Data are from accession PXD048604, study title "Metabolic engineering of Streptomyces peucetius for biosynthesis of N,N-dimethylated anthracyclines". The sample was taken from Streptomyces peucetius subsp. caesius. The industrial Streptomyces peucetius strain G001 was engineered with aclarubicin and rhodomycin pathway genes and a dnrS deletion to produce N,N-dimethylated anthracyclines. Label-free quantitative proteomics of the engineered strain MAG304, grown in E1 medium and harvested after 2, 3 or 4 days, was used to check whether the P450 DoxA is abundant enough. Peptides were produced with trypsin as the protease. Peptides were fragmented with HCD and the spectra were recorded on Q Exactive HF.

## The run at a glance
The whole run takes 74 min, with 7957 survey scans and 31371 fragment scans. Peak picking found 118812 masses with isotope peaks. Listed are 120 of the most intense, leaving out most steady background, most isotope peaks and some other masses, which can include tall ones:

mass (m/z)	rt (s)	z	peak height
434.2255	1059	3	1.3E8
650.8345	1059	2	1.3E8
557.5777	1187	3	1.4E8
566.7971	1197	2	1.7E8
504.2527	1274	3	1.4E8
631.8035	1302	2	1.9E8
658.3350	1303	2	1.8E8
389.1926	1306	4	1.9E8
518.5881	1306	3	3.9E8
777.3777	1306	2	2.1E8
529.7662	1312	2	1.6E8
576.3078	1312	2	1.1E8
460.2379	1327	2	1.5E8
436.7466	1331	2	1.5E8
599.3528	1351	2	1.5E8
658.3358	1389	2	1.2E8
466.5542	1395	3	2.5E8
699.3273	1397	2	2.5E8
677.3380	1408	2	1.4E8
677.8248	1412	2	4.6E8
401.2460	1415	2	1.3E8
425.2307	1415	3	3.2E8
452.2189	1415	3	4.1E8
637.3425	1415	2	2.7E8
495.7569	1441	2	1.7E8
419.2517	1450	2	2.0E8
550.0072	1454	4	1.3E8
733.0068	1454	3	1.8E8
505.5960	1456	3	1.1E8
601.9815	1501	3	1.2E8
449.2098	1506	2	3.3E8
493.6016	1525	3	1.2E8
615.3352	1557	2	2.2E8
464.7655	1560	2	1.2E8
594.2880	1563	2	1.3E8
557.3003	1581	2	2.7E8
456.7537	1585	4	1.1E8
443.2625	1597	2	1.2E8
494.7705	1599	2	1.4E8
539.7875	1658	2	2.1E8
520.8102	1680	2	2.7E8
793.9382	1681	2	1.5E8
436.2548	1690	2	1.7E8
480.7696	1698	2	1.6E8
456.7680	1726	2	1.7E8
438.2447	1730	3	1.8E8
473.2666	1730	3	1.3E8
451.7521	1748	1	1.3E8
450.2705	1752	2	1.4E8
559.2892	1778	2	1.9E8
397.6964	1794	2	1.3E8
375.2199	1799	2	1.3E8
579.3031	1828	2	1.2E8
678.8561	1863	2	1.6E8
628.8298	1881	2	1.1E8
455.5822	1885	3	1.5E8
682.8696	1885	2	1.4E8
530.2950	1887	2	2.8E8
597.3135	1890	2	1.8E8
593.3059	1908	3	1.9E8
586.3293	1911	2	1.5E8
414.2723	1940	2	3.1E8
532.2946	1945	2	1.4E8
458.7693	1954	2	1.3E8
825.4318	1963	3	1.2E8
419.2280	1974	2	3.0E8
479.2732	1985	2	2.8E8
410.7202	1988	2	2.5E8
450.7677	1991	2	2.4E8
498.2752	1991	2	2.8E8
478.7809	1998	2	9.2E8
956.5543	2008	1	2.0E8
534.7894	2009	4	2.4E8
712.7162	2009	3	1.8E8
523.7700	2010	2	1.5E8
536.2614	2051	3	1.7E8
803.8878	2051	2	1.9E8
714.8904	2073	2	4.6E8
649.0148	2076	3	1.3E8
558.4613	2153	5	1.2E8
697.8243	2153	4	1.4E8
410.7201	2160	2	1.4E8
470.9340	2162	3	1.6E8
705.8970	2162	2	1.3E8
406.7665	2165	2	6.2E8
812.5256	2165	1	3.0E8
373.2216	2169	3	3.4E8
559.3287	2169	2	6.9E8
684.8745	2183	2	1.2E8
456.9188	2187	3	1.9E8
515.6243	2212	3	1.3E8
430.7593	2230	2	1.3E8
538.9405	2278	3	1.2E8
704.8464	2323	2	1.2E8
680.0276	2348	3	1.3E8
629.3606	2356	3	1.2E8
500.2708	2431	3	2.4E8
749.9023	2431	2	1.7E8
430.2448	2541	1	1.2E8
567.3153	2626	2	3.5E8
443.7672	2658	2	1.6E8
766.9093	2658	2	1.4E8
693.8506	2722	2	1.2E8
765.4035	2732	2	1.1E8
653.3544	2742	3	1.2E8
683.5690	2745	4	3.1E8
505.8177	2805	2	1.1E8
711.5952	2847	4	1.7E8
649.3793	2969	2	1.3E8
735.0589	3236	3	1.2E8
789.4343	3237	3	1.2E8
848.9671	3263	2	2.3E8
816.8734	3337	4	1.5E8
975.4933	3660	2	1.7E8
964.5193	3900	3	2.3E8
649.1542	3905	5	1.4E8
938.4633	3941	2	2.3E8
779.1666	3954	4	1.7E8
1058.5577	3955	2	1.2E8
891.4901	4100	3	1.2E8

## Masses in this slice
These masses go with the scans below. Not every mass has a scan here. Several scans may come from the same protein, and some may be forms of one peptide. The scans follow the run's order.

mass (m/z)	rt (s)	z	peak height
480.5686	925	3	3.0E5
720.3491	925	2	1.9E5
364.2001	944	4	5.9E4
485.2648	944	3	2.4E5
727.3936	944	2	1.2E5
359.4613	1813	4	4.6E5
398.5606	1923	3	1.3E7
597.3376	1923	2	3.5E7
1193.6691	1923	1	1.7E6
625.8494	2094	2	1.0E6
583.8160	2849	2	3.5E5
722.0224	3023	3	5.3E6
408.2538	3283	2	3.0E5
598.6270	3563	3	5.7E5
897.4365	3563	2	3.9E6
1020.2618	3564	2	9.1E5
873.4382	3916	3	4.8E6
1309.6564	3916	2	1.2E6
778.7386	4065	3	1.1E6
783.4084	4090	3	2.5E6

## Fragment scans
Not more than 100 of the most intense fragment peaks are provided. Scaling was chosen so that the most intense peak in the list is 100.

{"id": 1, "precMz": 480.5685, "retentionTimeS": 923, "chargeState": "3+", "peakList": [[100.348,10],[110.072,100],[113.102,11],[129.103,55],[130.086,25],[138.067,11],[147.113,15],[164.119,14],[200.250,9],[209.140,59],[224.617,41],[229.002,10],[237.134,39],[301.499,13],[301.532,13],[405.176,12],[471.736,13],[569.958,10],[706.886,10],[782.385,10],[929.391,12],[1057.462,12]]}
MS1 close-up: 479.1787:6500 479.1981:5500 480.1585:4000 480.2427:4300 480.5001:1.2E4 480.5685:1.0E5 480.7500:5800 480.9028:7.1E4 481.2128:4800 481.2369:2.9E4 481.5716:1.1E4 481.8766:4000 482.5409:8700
Proposed peptide: HVEDGDRVEAGQK
Certainty: fairly high
Peak labels: 110.072 (immonium H), 129.103 (y1-H2O), 130.086 (y1-NH3), 147.113 (y1), 209.140 (a2), 237.134 (b2), 405.176 (b7++), 471.736 (y9-NH3++)

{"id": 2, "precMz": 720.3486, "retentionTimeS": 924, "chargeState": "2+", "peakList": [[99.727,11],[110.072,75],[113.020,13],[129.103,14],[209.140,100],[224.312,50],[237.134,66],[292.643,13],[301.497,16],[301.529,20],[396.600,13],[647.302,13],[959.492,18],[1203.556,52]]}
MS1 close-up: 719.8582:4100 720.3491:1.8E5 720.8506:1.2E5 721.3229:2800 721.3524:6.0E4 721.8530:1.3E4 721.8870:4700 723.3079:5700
Proposed peptide: HVEDGDRVEAGQK
Certainty: fairly high
Peak labels: 110.072 (immonium H), 129.103 (y1-H2O), 209.140 (a2), 237.134 (b2), 647.302 (b12++), 959.492 (y9), 1203.556 (y11)

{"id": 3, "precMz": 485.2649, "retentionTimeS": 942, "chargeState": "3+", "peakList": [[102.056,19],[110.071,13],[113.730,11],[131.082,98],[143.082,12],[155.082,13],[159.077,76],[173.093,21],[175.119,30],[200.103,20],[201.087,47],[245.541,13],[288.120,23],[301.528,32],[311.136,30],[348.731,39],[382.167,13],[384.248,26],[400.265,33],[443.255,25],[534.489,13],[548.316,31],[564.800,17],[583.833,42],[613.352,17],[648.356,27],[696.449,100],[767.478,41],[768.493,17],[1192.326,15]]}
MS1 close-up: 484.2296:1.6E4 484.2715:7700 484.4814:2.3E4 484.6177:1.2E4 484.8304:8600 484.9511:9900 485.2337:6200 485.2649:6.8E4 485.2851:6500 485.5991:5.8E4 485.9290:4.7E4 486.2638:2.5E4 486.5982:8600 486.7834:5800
Proposed peptide: SAEAGAAEAPAKPKR
Certainty: high
Peak labels: 102.056 (immonium E), 131.082 (a2), 143.082 (int(AA)), 159.077 (b2), 173.093 (int(AE-CO)), 175.119 (y1), 200.103 (int(AGA)), 201.087 (int(AE)), 288.120 (b3), 348.731 (y6++), 384.248 (y7++), 400.265 (y3), 548.316 (y11++), 583.833 (y12++), 648.356 (y13++), 696.449 (y6), 767.478 (y7)

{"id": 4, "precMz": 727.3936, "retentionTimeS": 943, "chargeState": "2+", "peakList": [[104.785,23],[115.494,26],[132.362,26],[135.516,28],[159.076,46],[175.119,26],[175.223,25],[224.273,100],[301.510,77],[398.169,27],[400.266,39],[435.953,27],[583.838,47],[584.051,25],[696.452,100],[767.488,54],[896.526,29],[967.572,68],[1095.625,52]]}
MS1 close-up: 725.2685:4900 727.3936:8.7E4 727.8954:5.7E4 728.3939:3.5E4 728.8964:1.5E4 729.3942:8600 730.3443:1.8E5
Same neutral mass as scan 3, in a different charge state and at about the same time. Shared peaks include scan 3's b2, y1, y3, y6, y7 and y12++.
Proposed peptide: SAEAGAAEAPAKPKR
Certainty: high
Peak labels: 159.076 (b2), 175.119 (y1), 398.169 (b5-H2O), 400.266 (y3), 583.838 (y12++), 696.452 (y6), 767.488 (y7), 896.526 (y8), 967.572 (y9), 1095.625 (y11)

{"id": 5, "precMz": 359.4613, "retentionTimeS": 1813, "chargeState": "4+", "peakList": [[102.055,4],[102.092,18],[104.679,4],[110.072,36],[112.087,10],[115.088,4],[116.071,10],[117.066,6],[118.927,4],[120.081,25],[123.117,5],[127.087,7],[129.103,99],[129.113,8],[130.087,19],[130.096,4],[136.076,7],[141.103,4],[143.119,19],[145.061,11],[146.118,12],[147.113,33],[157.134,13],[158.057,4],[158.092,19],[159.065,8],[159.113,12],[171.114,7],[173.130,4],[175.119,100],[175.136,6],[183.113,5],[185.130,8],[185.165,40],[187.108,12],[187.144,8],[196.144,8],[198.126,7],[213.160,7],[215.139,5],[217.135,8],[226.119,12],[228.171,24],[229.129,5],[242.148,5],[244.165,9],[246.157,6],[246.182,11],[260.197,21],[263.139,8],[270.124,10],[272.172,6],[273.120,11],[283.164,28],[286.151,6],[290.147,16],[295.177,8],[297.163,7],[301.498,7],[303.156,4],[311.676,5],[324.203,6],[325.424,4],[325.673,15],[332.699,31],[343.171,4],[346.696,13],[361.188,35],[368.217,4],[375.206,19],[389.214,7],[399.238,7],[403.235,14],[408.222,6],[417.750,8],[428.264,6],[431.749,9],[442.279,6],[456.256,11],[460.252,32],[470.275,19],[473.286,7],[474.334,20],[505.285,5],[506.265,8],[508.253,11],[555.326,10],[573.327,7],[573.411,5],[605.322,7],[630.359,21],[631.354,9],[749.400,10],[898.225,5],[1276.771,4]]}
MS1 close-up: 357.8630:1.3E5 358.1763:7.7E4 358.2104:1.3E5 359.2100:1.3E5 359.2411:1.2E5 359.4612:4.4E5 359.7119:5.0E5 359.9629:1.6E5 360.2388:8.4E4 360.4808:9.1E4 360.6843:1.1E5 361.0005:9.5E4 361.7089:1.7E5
Proposed peptide: LVLRGEHGLAVDR
Certainty: high
Peak labels: 102.055 (immonium E), 110.072 (immonium H), 112.087 (immonium R-NH3), 129.113 (immonium R), 158.092 (y1-NH3), 175.119 (y1), 185.165 (a2), 213.160 (b2), 242.148 (int(GLA)), 273.120 (y2-NH3), 290.147 (y2), 343.171 (int(RGE)), 375.206 (y7-H2O++), 389.214 (y3), 403.235 (b7++), 408.222 (y11+++), 431.749 (b8++), 456.256 (int(LRGE)), 460.252 (y4), 555.326 (y5-H2O), 630.359 (y6), 749.400 (y7-H2O)

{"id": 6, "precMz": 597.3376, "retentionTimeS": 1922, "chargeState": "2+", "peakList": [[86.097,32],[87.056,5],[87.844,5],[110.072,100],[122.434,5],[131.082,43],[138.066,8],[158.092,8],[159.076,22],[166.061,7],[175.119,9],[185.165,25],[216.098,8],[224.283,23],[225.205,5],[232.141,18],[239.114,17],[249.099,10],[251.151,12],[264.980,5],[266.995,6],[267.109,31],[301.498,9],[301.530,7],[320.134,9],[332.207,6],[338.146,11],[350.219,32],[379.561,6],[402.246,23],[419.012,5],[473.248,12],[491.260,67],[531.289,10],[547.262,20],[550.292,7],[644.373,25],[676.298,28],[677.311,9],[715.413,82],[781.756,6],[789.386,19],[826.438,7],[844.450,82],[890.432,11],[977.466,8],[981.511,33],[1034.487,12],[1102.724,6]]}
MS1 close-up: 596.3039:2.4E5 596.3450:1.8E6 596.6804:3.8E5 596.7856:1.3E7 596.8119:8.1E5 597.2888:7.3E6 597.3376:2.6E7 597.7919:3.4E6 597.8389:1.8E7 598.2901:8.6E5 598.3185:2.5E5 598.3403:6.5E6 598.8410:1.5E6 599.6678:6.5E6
Proposed peptide: VIHEALEGIGR
Certainty: high
Peak labels: 86.097 (immonium L/I), 110.072 (immonium H), 158.092 (y1-NH3), 175.119 (y1), 185.165 (a2), 232.141 (y2), 239.114 (int(HE-CO)), 249.099 (int(HE-H2O)), 251.151 (int(IH)), 267.109 (int(HE)), 320.134 (int(HEA-H2O)), 332.207 (b3-H2O), 338.146 (int(HEA)), 350.219 (b3), 402.246 (y4), 491.260 (y9++), 531.289 (y5), 644.373 (y6), 715.413 (y7), 826.438 (y8-H2O), 844.450 (y8), 981.511 (y9)
Likely also present: SAGSTIEWEGR, 2+, precursor 596.79. Ions: 159.076 (b2), 216.098 (b3), 547.262 (y4), 789.386 (y6), 890.432 (y7), 977.466 (y8), 1034.487 (y9)

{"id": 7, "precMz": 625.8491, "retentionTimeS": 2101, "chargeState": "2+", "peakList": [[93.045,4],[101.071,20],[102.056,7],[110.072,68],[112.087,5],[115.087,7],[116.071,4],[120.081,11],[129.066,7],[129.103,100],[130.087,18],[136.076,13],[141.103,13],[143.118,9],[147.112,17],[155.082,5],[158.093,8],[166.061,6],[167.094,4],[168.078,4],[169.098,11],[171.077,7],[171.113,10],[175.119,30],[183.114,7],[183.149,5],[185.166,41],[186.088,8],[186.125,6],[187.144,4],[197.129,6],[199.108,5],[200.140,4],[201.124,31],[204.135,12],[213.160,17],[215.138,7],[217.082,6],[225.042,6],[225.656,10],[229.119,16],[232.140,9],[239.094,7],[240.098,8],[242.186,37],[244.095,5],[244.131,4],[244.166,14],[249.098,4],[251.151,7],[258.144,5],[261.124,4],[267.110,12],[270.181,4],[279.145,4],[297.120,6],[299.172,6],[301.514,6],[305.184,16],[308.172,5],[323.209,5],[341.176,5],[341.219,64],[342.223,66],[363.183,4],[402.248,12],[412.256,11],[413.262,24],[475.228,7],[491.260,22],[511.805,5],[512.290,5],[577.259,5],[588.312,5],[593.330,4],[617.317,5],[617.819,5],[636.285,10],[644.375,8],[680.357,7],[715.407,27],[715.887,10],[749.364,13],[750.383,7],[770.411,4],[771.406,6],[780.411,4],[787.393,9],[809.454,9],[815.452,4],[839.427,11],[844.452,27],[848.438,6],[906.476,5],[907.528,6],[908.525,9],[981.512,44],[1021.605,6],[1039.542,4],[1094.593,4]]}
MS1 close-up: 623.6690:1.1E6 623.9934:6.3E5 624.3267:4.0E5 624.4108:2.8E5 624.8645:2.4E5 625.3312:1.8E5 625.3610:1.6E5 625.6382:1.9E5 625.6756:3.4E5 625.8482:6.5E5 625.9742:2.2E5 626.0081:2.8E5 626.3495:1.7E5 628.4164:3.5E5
Against scan 6, the neutral mass is about 57.02 Da heavier. The peaks in common include scan 6's y1, y2, y4, y6, y7, y8, y9 and y9++.
Proposed peptide: [Carbamidomethyl]-VIHEALEGIGR
Certainty: medium
Peak labels: 102.056 (immonium E), 110.072 (immonium H), 112.087 (immonium R-NH3), 129.103 (a1), 158.093 (y1-NH3), 175.119 (y1), 232.140 (y2), 242.186 (a2), 270.181 (b2), 402.248 (y4), 491.260 (y9++), 644.375 (y6), 715.407 (y7), 844.452 (y8), 906.476 (b8), 981.512 (y9), 1094.593 (y10)

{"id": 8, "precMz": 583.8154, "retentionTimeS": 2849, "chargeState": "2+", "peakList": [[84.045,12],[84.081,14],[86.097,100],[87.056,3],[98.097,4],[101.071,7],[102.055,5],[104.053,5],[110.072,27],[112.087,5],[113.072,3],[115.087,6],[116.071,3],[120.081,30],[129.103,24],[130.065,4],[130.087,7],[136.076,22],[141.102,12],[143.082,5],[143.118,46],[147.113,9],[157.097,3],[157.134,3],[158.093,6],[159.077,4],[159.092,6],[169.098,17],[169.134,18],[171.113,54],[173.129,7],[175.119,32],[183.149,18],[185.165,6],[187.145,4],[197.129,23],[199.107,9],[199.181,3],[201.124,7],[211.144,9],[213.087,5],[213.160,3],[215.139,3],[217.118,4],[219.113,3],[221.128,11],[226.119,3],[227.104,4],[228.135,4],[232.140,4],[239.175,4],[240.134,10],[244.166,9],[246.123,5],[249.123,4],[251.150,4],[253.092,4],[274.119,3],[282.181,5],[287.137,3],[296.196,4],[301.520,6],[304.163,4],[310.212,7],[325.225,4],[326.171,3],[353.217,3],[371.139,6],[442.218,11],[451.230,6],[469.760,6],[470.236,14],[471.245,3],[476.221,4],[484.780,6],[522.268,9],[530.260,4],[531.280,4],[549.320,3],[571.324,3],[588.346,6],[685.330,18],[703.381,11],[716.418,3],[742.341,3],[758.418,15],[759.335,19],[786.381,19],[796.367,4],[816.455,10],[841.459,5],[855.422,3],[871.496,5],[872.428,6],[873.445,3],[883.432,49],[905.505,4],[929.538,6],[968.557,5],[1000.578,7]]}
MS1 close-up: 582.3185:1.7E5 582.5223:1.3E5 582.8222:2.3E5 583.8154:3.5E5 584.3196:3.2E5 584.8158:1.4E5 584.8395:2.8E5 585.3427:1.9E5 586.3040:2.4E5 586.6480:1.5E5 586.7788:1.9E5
Proposed peptide: VALPTYAFER
Certainty: high
Peak labels: 84.045 (immonium E-H2O), 86.097 (immonium L/I), 102.055 (immonium E), 112.087 (immonium R-NH3), 120.081 (immonium F), 136.076 (immonium Y), 143.118 (a2), 158.093 (y1-NH3), 171.113 (b2), 175.119 (y1), 183.149 (int(LP-CO)), 199.107 (int(PT)), 211.144 (int(LP)), 219.113 (int(AF)), 282.181 (int(ALP)), 287.137 (y2-NH3), 304.163 (y2), 442.218 (y7++), 451.230 (y3), 522.268 (y4), 685.330 (y5), 786.381 (y6), 883.432 (y7)

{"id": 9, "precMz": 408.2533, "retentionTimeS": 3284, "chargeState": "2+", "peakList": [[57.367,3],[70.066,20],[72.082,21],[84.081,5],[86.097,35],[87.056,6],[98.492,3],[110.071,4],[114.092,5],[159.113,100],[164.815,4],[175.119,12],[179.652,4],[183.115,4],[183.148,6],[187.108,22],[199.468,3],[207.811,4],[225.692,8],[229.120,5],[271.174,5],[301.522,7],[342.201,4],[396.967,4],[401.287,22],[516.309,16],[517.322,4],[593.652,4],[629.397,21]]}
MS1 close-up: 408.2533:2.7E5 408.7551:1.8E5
Proposed peptide: SVLDLLR
Certainty: fairly high
Peak labels: 72.082 (immonium V), 86.097 (immonium L/I), 159.113 (a2), 175.119 (y1), 187.108 (b2), 229.120 (int(LD)), 271.174 (y2-NH3), 342.201 (int(LDL)), 401.287 (y3), 516.309 (y4), 629.397 (y5)

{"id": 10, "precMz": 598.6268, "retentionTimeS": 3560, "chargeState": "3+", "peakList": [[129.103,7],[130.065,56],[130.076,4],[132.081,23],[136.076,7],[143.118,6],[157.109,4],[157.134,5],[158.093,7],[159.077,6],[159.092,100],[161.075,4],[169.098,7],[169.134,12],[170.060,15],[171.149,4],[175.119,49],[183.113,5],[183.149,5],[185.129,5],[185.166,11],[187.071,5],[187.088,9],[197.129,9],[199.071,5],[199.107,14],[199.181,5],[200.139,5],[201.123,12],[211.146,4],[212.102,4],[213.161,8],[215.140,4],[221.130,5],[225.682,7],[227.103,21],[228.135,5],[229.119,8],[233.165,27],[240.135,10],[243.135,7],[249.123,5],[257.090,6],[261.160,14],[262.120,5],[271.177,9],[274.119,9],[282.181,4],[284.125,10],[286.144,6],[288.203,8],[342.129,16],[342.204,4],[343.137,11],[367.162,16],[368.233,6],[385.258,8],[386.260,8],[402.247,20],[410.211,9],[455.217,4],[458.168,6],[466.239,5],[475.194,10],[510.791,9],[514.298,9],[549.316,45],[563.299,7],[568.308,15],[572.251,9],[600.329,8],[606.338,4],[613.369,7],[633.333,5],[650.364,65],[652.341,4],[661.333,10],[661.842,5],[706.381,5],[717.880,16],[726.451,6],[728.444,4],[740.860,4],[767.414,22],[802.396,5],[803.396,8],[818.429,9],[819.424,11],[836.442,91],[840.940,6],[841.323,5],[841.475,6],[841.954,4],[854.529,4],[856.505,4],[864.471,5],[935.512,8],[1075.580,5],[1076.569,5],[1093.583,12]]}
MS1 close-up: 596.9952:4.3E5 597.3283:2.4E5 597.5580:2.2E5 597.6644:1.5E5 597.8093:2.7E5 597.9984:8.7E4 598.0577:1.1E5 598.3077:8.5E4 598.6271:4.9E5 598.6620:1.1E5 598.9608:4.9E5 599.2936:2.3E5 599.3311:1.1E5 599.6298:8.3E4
Proposed peptide: WSSNPEGTVWTFNLR
Certainty: high
Peak labels: 157.109 (y1-H2O), 158.093 (y1-NH3), 159.077 (int(GT)), 159.092 (immonium W), 175.119 (y1), 183.113 (int(TV-H2O)), 187.071 (int(EG)), 199.107 (int(PE-CO)), 200.139 (int(NL-CO)), 201.123 (int(TV)), 212.102 (int(NP)), 221.130 (int(TF-CO)), 227.103 (int(PE)), 228.135 (int(NL)), 249.123 (int(TF)), 262.120 (int(FN)), 271.177 (y2-NH3), 274.119 (b2), 284.125 (int(PEG)), 288.203 (y2), 343.137 (b3-H2O), 402.247 (y3), 410.211 (y6-NH3++), 458.168 (b4-NH3), 475.194 (b4), 549.316 (y4), 572.251 (b5), 633.333 (y5-NH3), 650.364 (y5), 818.429 (y6-H2O), 819.424 (y6-NH3), 836.442 (y6), 935.512 (y7), 1075.580 (y9-H2O), 1093.583 (y9)

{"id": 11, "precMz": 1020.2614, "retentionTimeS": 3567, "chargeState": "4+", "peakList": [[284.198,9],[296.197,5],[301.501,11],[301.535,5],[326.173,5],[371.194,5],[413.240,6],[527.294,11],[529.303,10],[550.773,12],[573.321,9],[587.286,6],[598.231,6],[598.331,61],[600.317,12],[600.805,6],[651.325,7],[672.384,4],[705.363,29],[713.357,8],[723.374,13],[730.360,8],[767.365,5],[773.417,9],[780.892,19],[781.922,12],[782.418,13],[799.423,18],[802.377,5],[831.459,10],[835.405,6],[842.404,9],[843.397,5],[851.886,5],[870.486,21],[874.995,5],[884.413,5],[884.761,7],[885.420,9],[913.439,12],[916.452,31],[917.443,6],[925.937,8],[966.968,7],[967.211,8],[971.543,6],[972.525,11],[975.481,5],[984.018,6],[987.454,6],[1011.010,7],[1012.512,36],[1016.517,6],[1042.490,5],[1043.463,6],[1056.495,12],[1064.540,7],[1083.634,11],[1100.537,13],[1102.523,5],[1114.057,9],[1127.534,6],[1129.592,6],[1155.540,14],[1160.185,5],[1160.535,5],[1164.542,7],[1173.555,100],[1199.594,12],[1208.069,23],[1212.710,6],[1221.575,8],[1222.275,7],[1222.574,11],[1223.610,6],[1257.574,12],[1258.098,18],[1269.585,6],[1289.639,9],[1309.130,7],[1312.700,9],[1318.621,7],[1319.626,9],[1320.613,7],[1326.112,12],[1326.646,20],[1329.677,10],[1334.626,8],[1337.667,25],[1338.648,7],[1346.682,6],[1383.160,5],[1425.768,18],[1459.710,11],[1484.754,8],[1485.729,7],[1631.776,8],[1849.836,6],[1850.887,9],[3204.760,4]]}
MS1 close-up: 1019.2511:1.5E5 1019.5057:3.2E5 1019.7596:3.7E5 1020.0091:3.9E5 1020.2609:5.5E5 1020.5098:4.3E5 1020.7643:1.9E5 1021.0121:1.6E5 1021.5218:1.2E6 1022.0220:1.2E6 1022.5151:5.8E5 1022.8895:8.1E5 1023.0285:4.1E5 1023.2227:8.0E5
Proposed peptide: VLAEAC[Carbamidomethyl]KEAGAVLLHVSTDYVFAGDGTKPYAEDAPTGPR selected as M+2
Certainty: high
Peak labels: 284.198 (b3), 413.240 (b4), 527.294 (y5), 550.773 (b11++), 587.286 (y11++), 598.331 (y6), 600.317 (b12++), 651.325 (y12++), 713.357 (y7), 730.360 (y14++), 773.417 (b15-NH3++), 781.922 (b15++), 782.418 (b15++ isotope), 831.459 (b16++), 842.404 (y8), 843.397 (y17-NH3++), 884.413 (y25+++), 913.439 (y9), 916.452 (y18-H2O++), 1016.517 (y29+++), 1056.495 (y20++), 1064.540 (b20++), 1100.537 (b11), 1114.057 (b21++), 1155.540 (y11-H2O), 1164.542 (y22++), 1173.555 (y11), 1199.594 (b12), 1208.069 (y23++), 1257.574 (y24++), 1309.130 (b25++), 1312.700 (b13), 1326.112 (y25++), 1337.667 (b26++), 1425.768 (b14), 1459.710 (y14), 1631.776 (y16), 1849.836 (y18)

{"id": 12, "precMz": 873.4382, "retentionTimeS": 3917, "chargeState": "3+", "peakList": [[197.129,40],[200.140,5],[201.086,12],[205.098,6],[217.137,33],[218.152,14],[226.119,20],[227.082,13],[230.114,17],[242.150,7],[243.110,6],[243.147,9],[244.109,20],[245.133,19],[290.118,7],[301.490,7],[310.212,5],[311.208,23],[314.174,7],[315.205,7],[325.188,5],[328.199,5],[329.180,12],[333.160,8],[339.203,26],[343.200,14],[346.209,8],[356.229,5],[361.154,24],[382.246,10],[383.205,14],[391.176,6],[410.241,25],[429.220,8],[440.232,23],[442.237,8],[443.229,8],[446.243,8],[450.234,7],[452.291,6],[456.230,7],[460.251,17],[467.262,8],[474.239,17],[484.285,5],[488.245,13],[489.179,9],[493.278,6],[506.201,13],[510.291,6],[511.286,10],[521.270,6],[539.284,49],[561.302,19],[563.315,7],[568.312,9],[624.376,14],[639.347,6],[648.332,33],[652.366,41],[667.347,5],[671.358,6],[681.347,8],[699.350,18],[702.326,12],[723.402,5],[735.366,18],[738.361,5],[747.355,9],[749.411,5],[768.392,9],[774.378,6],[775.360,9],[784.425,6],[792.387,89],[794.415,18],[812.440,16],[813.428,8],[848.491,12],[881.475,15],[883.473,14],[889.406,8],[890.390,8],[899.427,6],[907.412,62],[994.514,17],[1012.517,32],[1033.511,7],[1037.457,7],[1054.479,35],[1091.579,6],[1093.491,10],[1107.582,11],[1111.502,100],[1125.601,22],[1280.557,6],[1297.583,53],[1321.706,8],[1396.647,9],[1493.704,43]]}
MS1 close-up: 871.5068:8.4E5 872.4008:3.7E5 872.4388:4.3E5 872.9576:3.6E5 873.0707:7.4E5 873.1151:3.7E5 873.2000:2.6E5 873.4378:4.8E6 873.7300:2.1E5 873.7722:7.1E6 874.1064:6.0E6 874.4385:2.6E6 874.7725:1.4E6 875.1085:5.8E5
Proposed peptide: IMTGAPAGLAELPVWGFDGSSTNQAK
Certainty: high
Peak labels: 197.129 (int(PV)), 200.140 (y2-H2O), 201.086 (int(AE)), 205.098 (int(GF)), 217.137 (a2), 218.152 (y2), 226.119 (int(GAP)), 230.114 (int(TGA)), 242.150 (int(AGL)), 243.110 (int(NQ)), 244.109 (int(WG)), 245.133 (b2), 290.118 (int(MTG)), 310.212 (int(LPV)), 314.174 (int(LAE)), 328.199 (y3-H2O), 329.180 (y3-NH3), 339.203 (int(PAGL)), 346.209 (y3), 361.154 (int(MTGA)), 383.205 (int(PVW)), 391.176 (int(WGF)), 410.241 (int(PAGLA)), 440.232 (int(PVWG)), 443.229 (y4-NH3), 446.243 (a5), 456.230 (b5-H2O), 460.251 (y4), 474.239 (b5), 506.201 (int(WGFD)), 539.284 (int(PAGLAE)), 561.302 (y5), 648.332 (y6), 671.358 (a8), 681.347 (b8-H2O), 699.350 (b8), 702.326 (int(PVWGFD)), 735.366 (y7), 747.355 (y14++), 774.378 (y8-H2O), 775.360 (y8-NH3), 792.387 (y8), 812.440 (b9), 883.473 (b10), 889.406 (y9-H2O), 890.390 (y9-NH3), 907.412 (y9), 1012.517 (b11), 1037.457 (y10-NH3), 1054.479 (y10), 1093.491 (y11-H2O), 1107.582 (b12-H2O), 1111.502 (y11), 1125.601 (b12), 1280.557 (y12-NH3), 1297.583 (y12), 1396.647 (y13), 1493.704 (y14)

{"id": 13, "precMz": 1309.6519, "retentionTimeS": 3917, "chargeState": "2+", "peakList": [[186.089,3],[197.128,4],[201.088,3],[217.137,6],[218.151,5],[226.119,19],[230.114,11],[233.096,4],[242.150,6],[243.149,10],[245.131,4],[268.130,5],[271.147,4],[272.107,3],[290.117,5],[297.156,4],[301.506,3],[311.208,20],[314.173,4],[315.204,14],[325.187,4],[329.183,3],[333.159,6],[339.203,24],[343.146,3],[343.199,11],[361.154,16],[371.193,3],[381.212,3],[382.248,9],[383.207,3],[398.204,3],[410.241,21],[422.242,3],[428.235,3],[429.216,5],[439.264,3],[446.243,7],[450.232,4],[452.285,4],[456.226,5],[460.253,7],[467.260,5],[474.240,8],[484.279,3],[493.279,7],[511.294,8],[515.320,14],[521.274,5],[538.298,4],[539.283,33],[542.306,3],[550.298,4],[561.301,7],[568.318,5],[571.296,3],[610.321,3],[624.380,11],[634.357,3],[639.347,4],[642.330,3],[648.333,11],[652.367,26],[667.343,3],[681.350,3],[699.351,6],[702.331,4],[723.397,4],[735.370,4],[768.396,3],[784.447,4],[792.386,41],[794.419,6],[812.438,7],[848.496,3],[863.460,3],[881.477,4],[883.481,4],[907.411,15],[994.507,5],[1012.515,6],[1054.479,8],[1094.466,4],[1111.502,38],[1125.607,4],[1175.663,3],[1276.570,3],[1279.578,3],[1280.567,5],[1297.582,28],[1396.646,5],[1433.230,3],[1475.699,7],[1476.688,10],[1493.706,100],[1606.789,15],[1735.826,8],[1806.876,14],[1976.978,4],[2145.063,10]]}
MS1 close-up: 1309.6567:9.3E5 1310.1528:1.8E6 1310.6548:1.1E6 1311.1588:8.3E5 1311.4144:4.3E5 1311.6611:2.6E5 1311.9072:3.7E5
Same neutral mass as scan 12, at another charge and at about the same time. Shared peaks include that scan's y7, y8, y9, y10, y11, y12, y13 and y14.
Proposed peptide: IMTGAPAGLAELPVWGFDGSSTNQAK
Certainty: high
Peak labels: 197.128 (int(PV)), 201.088 (int(AE)), 217.137 (a2), 218.151 (y2), 226.119 (int(GAP)), 230.114 (int(TGA)), 233.096 (int(MT)), 242.150 (int(AGL)), 245.131 (b2), 272.107 (int(MTG-H2O)), 290.117 (int(MTG)), 297.156 (int(GAPA)), 314.173 (int(LAE)), 329.183 (y3-NH3), 339.203 (int(PAGL)), 361.154 (int(MTGA)), 371.193 (int(GLAE)), 383.207 (int(PVW)), 410.241 (int(PAGLA)), 446.243 (a5), 456.226 (b5-H2O), 460.253 (y4), 474.240 (b5), 539.283 (int(PAGLAE)), 561.301 (y5), 571.296 (b6), 642.330 (b7), 648.333 (y6), 699.351 (b8), 702.331 (int(PVWGFD)), 735.370 (y7), 792.386 (y8), 794.419 (b9-H2O), 812.438 (b9), 883.481 (b10), 907.411 (y9), 994.507 (b11-H2O), 1012.515 (b11), 1054.479 (y10), 1111.502 (y11), 1125.607 (b12), 1279.578 (y12-H2O), 1280.567 (y12-NH3), 1297.582 (y12), 1396.646 (y13), 1475.699 (y14-H2O), 1476.688 (y14-NH3), 1493.706 (y14), 1606.789 (y15), 1735.826 (y16), 1806.876 (y17), 1976.978 (y19), 2145.063 (y21)

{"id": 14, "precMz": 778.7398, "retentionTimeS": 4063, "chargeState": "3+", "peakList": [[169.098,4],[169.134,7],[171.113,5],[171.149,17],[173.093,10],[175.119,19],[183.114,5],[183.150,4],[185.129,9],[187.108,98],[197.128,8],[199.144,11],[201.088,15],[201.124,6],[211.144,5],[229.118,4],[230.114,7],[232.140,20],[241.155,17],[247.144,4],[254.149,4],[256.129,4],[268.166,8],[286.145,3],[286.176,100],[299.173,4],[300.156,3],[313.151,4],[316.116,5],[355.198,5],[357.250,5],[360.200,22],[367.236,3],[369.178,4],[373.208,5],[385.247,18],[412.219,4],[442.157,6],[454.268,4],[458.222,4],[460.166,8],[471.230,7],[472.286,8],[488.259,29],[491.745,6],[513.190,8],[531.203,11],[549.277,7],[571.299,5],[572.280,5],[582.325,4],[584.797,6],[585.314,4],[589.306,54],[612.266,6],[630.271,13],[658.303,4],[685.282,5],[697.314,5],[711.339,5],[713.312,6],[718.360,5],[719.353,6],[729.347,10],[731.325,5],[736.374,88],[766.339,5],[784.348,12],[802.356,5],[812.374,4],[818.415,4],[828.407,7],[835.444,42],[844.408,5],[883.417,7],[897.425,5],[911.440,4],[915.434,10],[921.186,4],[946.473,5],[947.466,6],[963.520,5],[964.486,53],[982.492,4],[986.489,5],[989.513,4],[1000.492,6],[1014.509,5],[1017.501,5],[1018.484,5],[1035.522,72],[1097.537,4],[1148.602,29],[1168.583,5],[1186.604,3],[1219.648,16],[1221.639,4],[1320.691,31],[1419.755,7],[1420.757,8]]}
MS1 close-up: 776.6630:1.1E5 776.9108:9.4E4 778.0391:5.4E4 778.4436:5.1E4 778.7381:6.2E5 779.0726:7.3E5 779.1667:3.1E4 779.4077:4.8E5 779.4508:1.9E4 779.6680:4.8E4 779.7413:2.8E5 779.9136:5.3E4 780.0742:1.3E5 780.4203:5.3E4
Proposed peptide: SVVVSGAEDAVTAIAEVFTQQGR
Certainty: high
Peak labels: 169.098 (b2-H2O), 171.113 (int(AV)), 171.149 (int(VV-CO)), 173.093 (int(TA)), 175.119 (y1), 183.114 (int(VT-H2O)), 185.129 (int(AI)), 187.108 (b2), 199.144 (int(VV)), 201.088 (int(AE)), 201.124 (int(VT)), 229.118 (int(EV)), 230.114 (int(TQ)), 232.140 (y2), 247.144 (int(VF)), 268.166 (b3-H2O), 286.176 (b3), 300.156 (int(AEV)), 316.116 (int(AED)), 357.250 (a4), 360.200 (y3), 367.236 (b4-H2O), 385.247 (b4), 454.268 (b5-H2O), 471.230 (y4-NH3), 488.259 (y4), 571.299 (y5-H2O), 572.280 (y5-NH3), 582.325 (b7-H2O), 589.306 (y5), 718.360 (y6-H2O), 719.353 (y6-NH3), 736.374 (y6), 818.415 (y7-NH3), 835.444 (y7), 844.408 (b9), 897.425 (b10-H2O), 915.434 (b10), 946.473 (y8-H2O), 947.466 (y8-NH3), 964.486 (y8), 1014.509 (b11), 1035.522 (y9), 1148.602 (y10), 1168.583 (b13-H2O), 1186.604 (b13), 1219.648 (y11), 1320.691 (y12), 1419.755 (y13), 1420.757 (y13 isotope)

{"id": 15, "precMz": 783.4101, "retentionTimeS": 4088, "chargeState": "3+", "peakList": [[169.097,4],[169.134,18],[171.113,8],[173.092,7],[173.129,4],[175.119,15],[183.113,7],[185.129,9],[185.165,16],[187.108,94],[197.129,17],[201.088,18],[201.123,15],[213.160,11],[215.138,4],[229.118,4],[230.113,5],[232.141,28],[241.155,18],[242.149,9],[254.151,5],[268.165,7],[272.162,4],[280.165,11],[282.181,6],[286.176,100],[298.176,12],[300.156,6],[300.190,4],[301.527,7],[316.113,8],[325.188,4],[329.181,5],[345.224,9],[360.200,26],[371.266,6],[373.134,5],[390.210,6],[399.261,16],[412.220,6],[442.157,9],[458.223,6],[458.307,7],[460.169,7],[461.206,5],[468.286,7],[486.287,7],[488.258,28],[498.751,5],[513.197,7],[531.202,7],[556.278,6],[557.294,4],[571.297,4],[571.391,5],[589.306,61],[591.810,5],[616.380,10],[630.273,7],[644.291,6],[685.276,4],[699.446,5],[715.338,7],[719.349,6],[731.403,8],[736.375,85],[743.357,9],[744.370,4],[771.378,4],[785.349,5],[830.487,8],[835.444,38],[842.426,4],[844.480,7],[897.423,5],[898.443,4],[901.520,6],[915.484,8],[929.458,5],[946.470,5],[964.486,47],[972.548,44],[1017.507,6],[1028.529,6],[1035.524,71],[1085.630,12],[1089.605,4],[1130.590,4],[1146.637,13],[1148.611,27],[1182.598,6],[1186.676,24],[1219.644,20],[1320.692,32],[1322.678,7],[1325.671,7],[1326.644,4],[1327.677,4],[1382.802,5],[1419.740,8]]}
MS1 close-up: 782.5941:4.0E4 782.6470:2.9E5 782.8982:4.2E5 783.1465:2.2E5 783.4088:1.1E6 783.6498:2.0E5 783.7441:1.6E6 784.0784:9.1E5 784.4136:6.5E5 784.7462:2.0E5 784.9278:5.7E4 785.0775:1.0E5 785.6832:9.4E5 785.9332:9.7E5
Proposed peptide: no confident match

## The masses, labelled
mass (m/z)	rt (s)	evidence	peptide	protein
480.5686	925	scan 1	HVEDGDRVEAGQK	-
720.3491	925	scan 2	HVEDGDRVEAGQK	-
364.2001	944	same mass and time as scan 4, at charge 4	SAEAGAAEAPAKPKR	-
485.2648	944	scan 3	SAEAGAAEAPAKPKR	-
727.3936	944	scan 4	SAEAGAAEAPAKPKR	-
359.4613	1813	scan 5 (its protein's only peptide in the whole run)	LVLRGEHGLAVDR	Cobyrinic acid a,c-diamide synthase (A0ABY6I301) (rests on one peptide)
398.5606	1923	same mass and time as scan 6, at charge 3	VIHEALEGIGR	-
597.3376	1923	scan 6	VIHEALEGIGR	-
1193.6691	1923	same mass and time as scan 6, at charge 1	VIHEALEGIGR	-
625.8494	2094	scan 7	[Carbamidomethyl]-VIHEALEGIGR (uncertain)	-
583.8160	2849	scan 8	VALPTYAFER	-
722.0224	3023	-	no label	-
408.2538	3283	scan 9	SVLDLLR	-
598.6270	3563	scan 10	WSSNPEGTVWTFNLR	-
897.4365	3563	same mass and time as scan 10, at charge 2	WSSNPEGTVWTFNLR	-
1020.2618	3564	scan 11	VLAEAC[Carbamidomethyl]KEAGAVLLHVSTDYVFAGDGTKPYAEDAPTGPR selected as M+2	-
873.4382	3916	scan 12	IMTGAPAGLAELPVWGFDGSSTNQAK	-
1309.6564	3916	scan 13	IMTGAPAGLAELPVWGFDGSSTNQAK	-
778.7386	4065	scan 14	SVVVSGAEDAVTAIAEVFTQQGR	-
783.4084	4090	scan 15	no label	-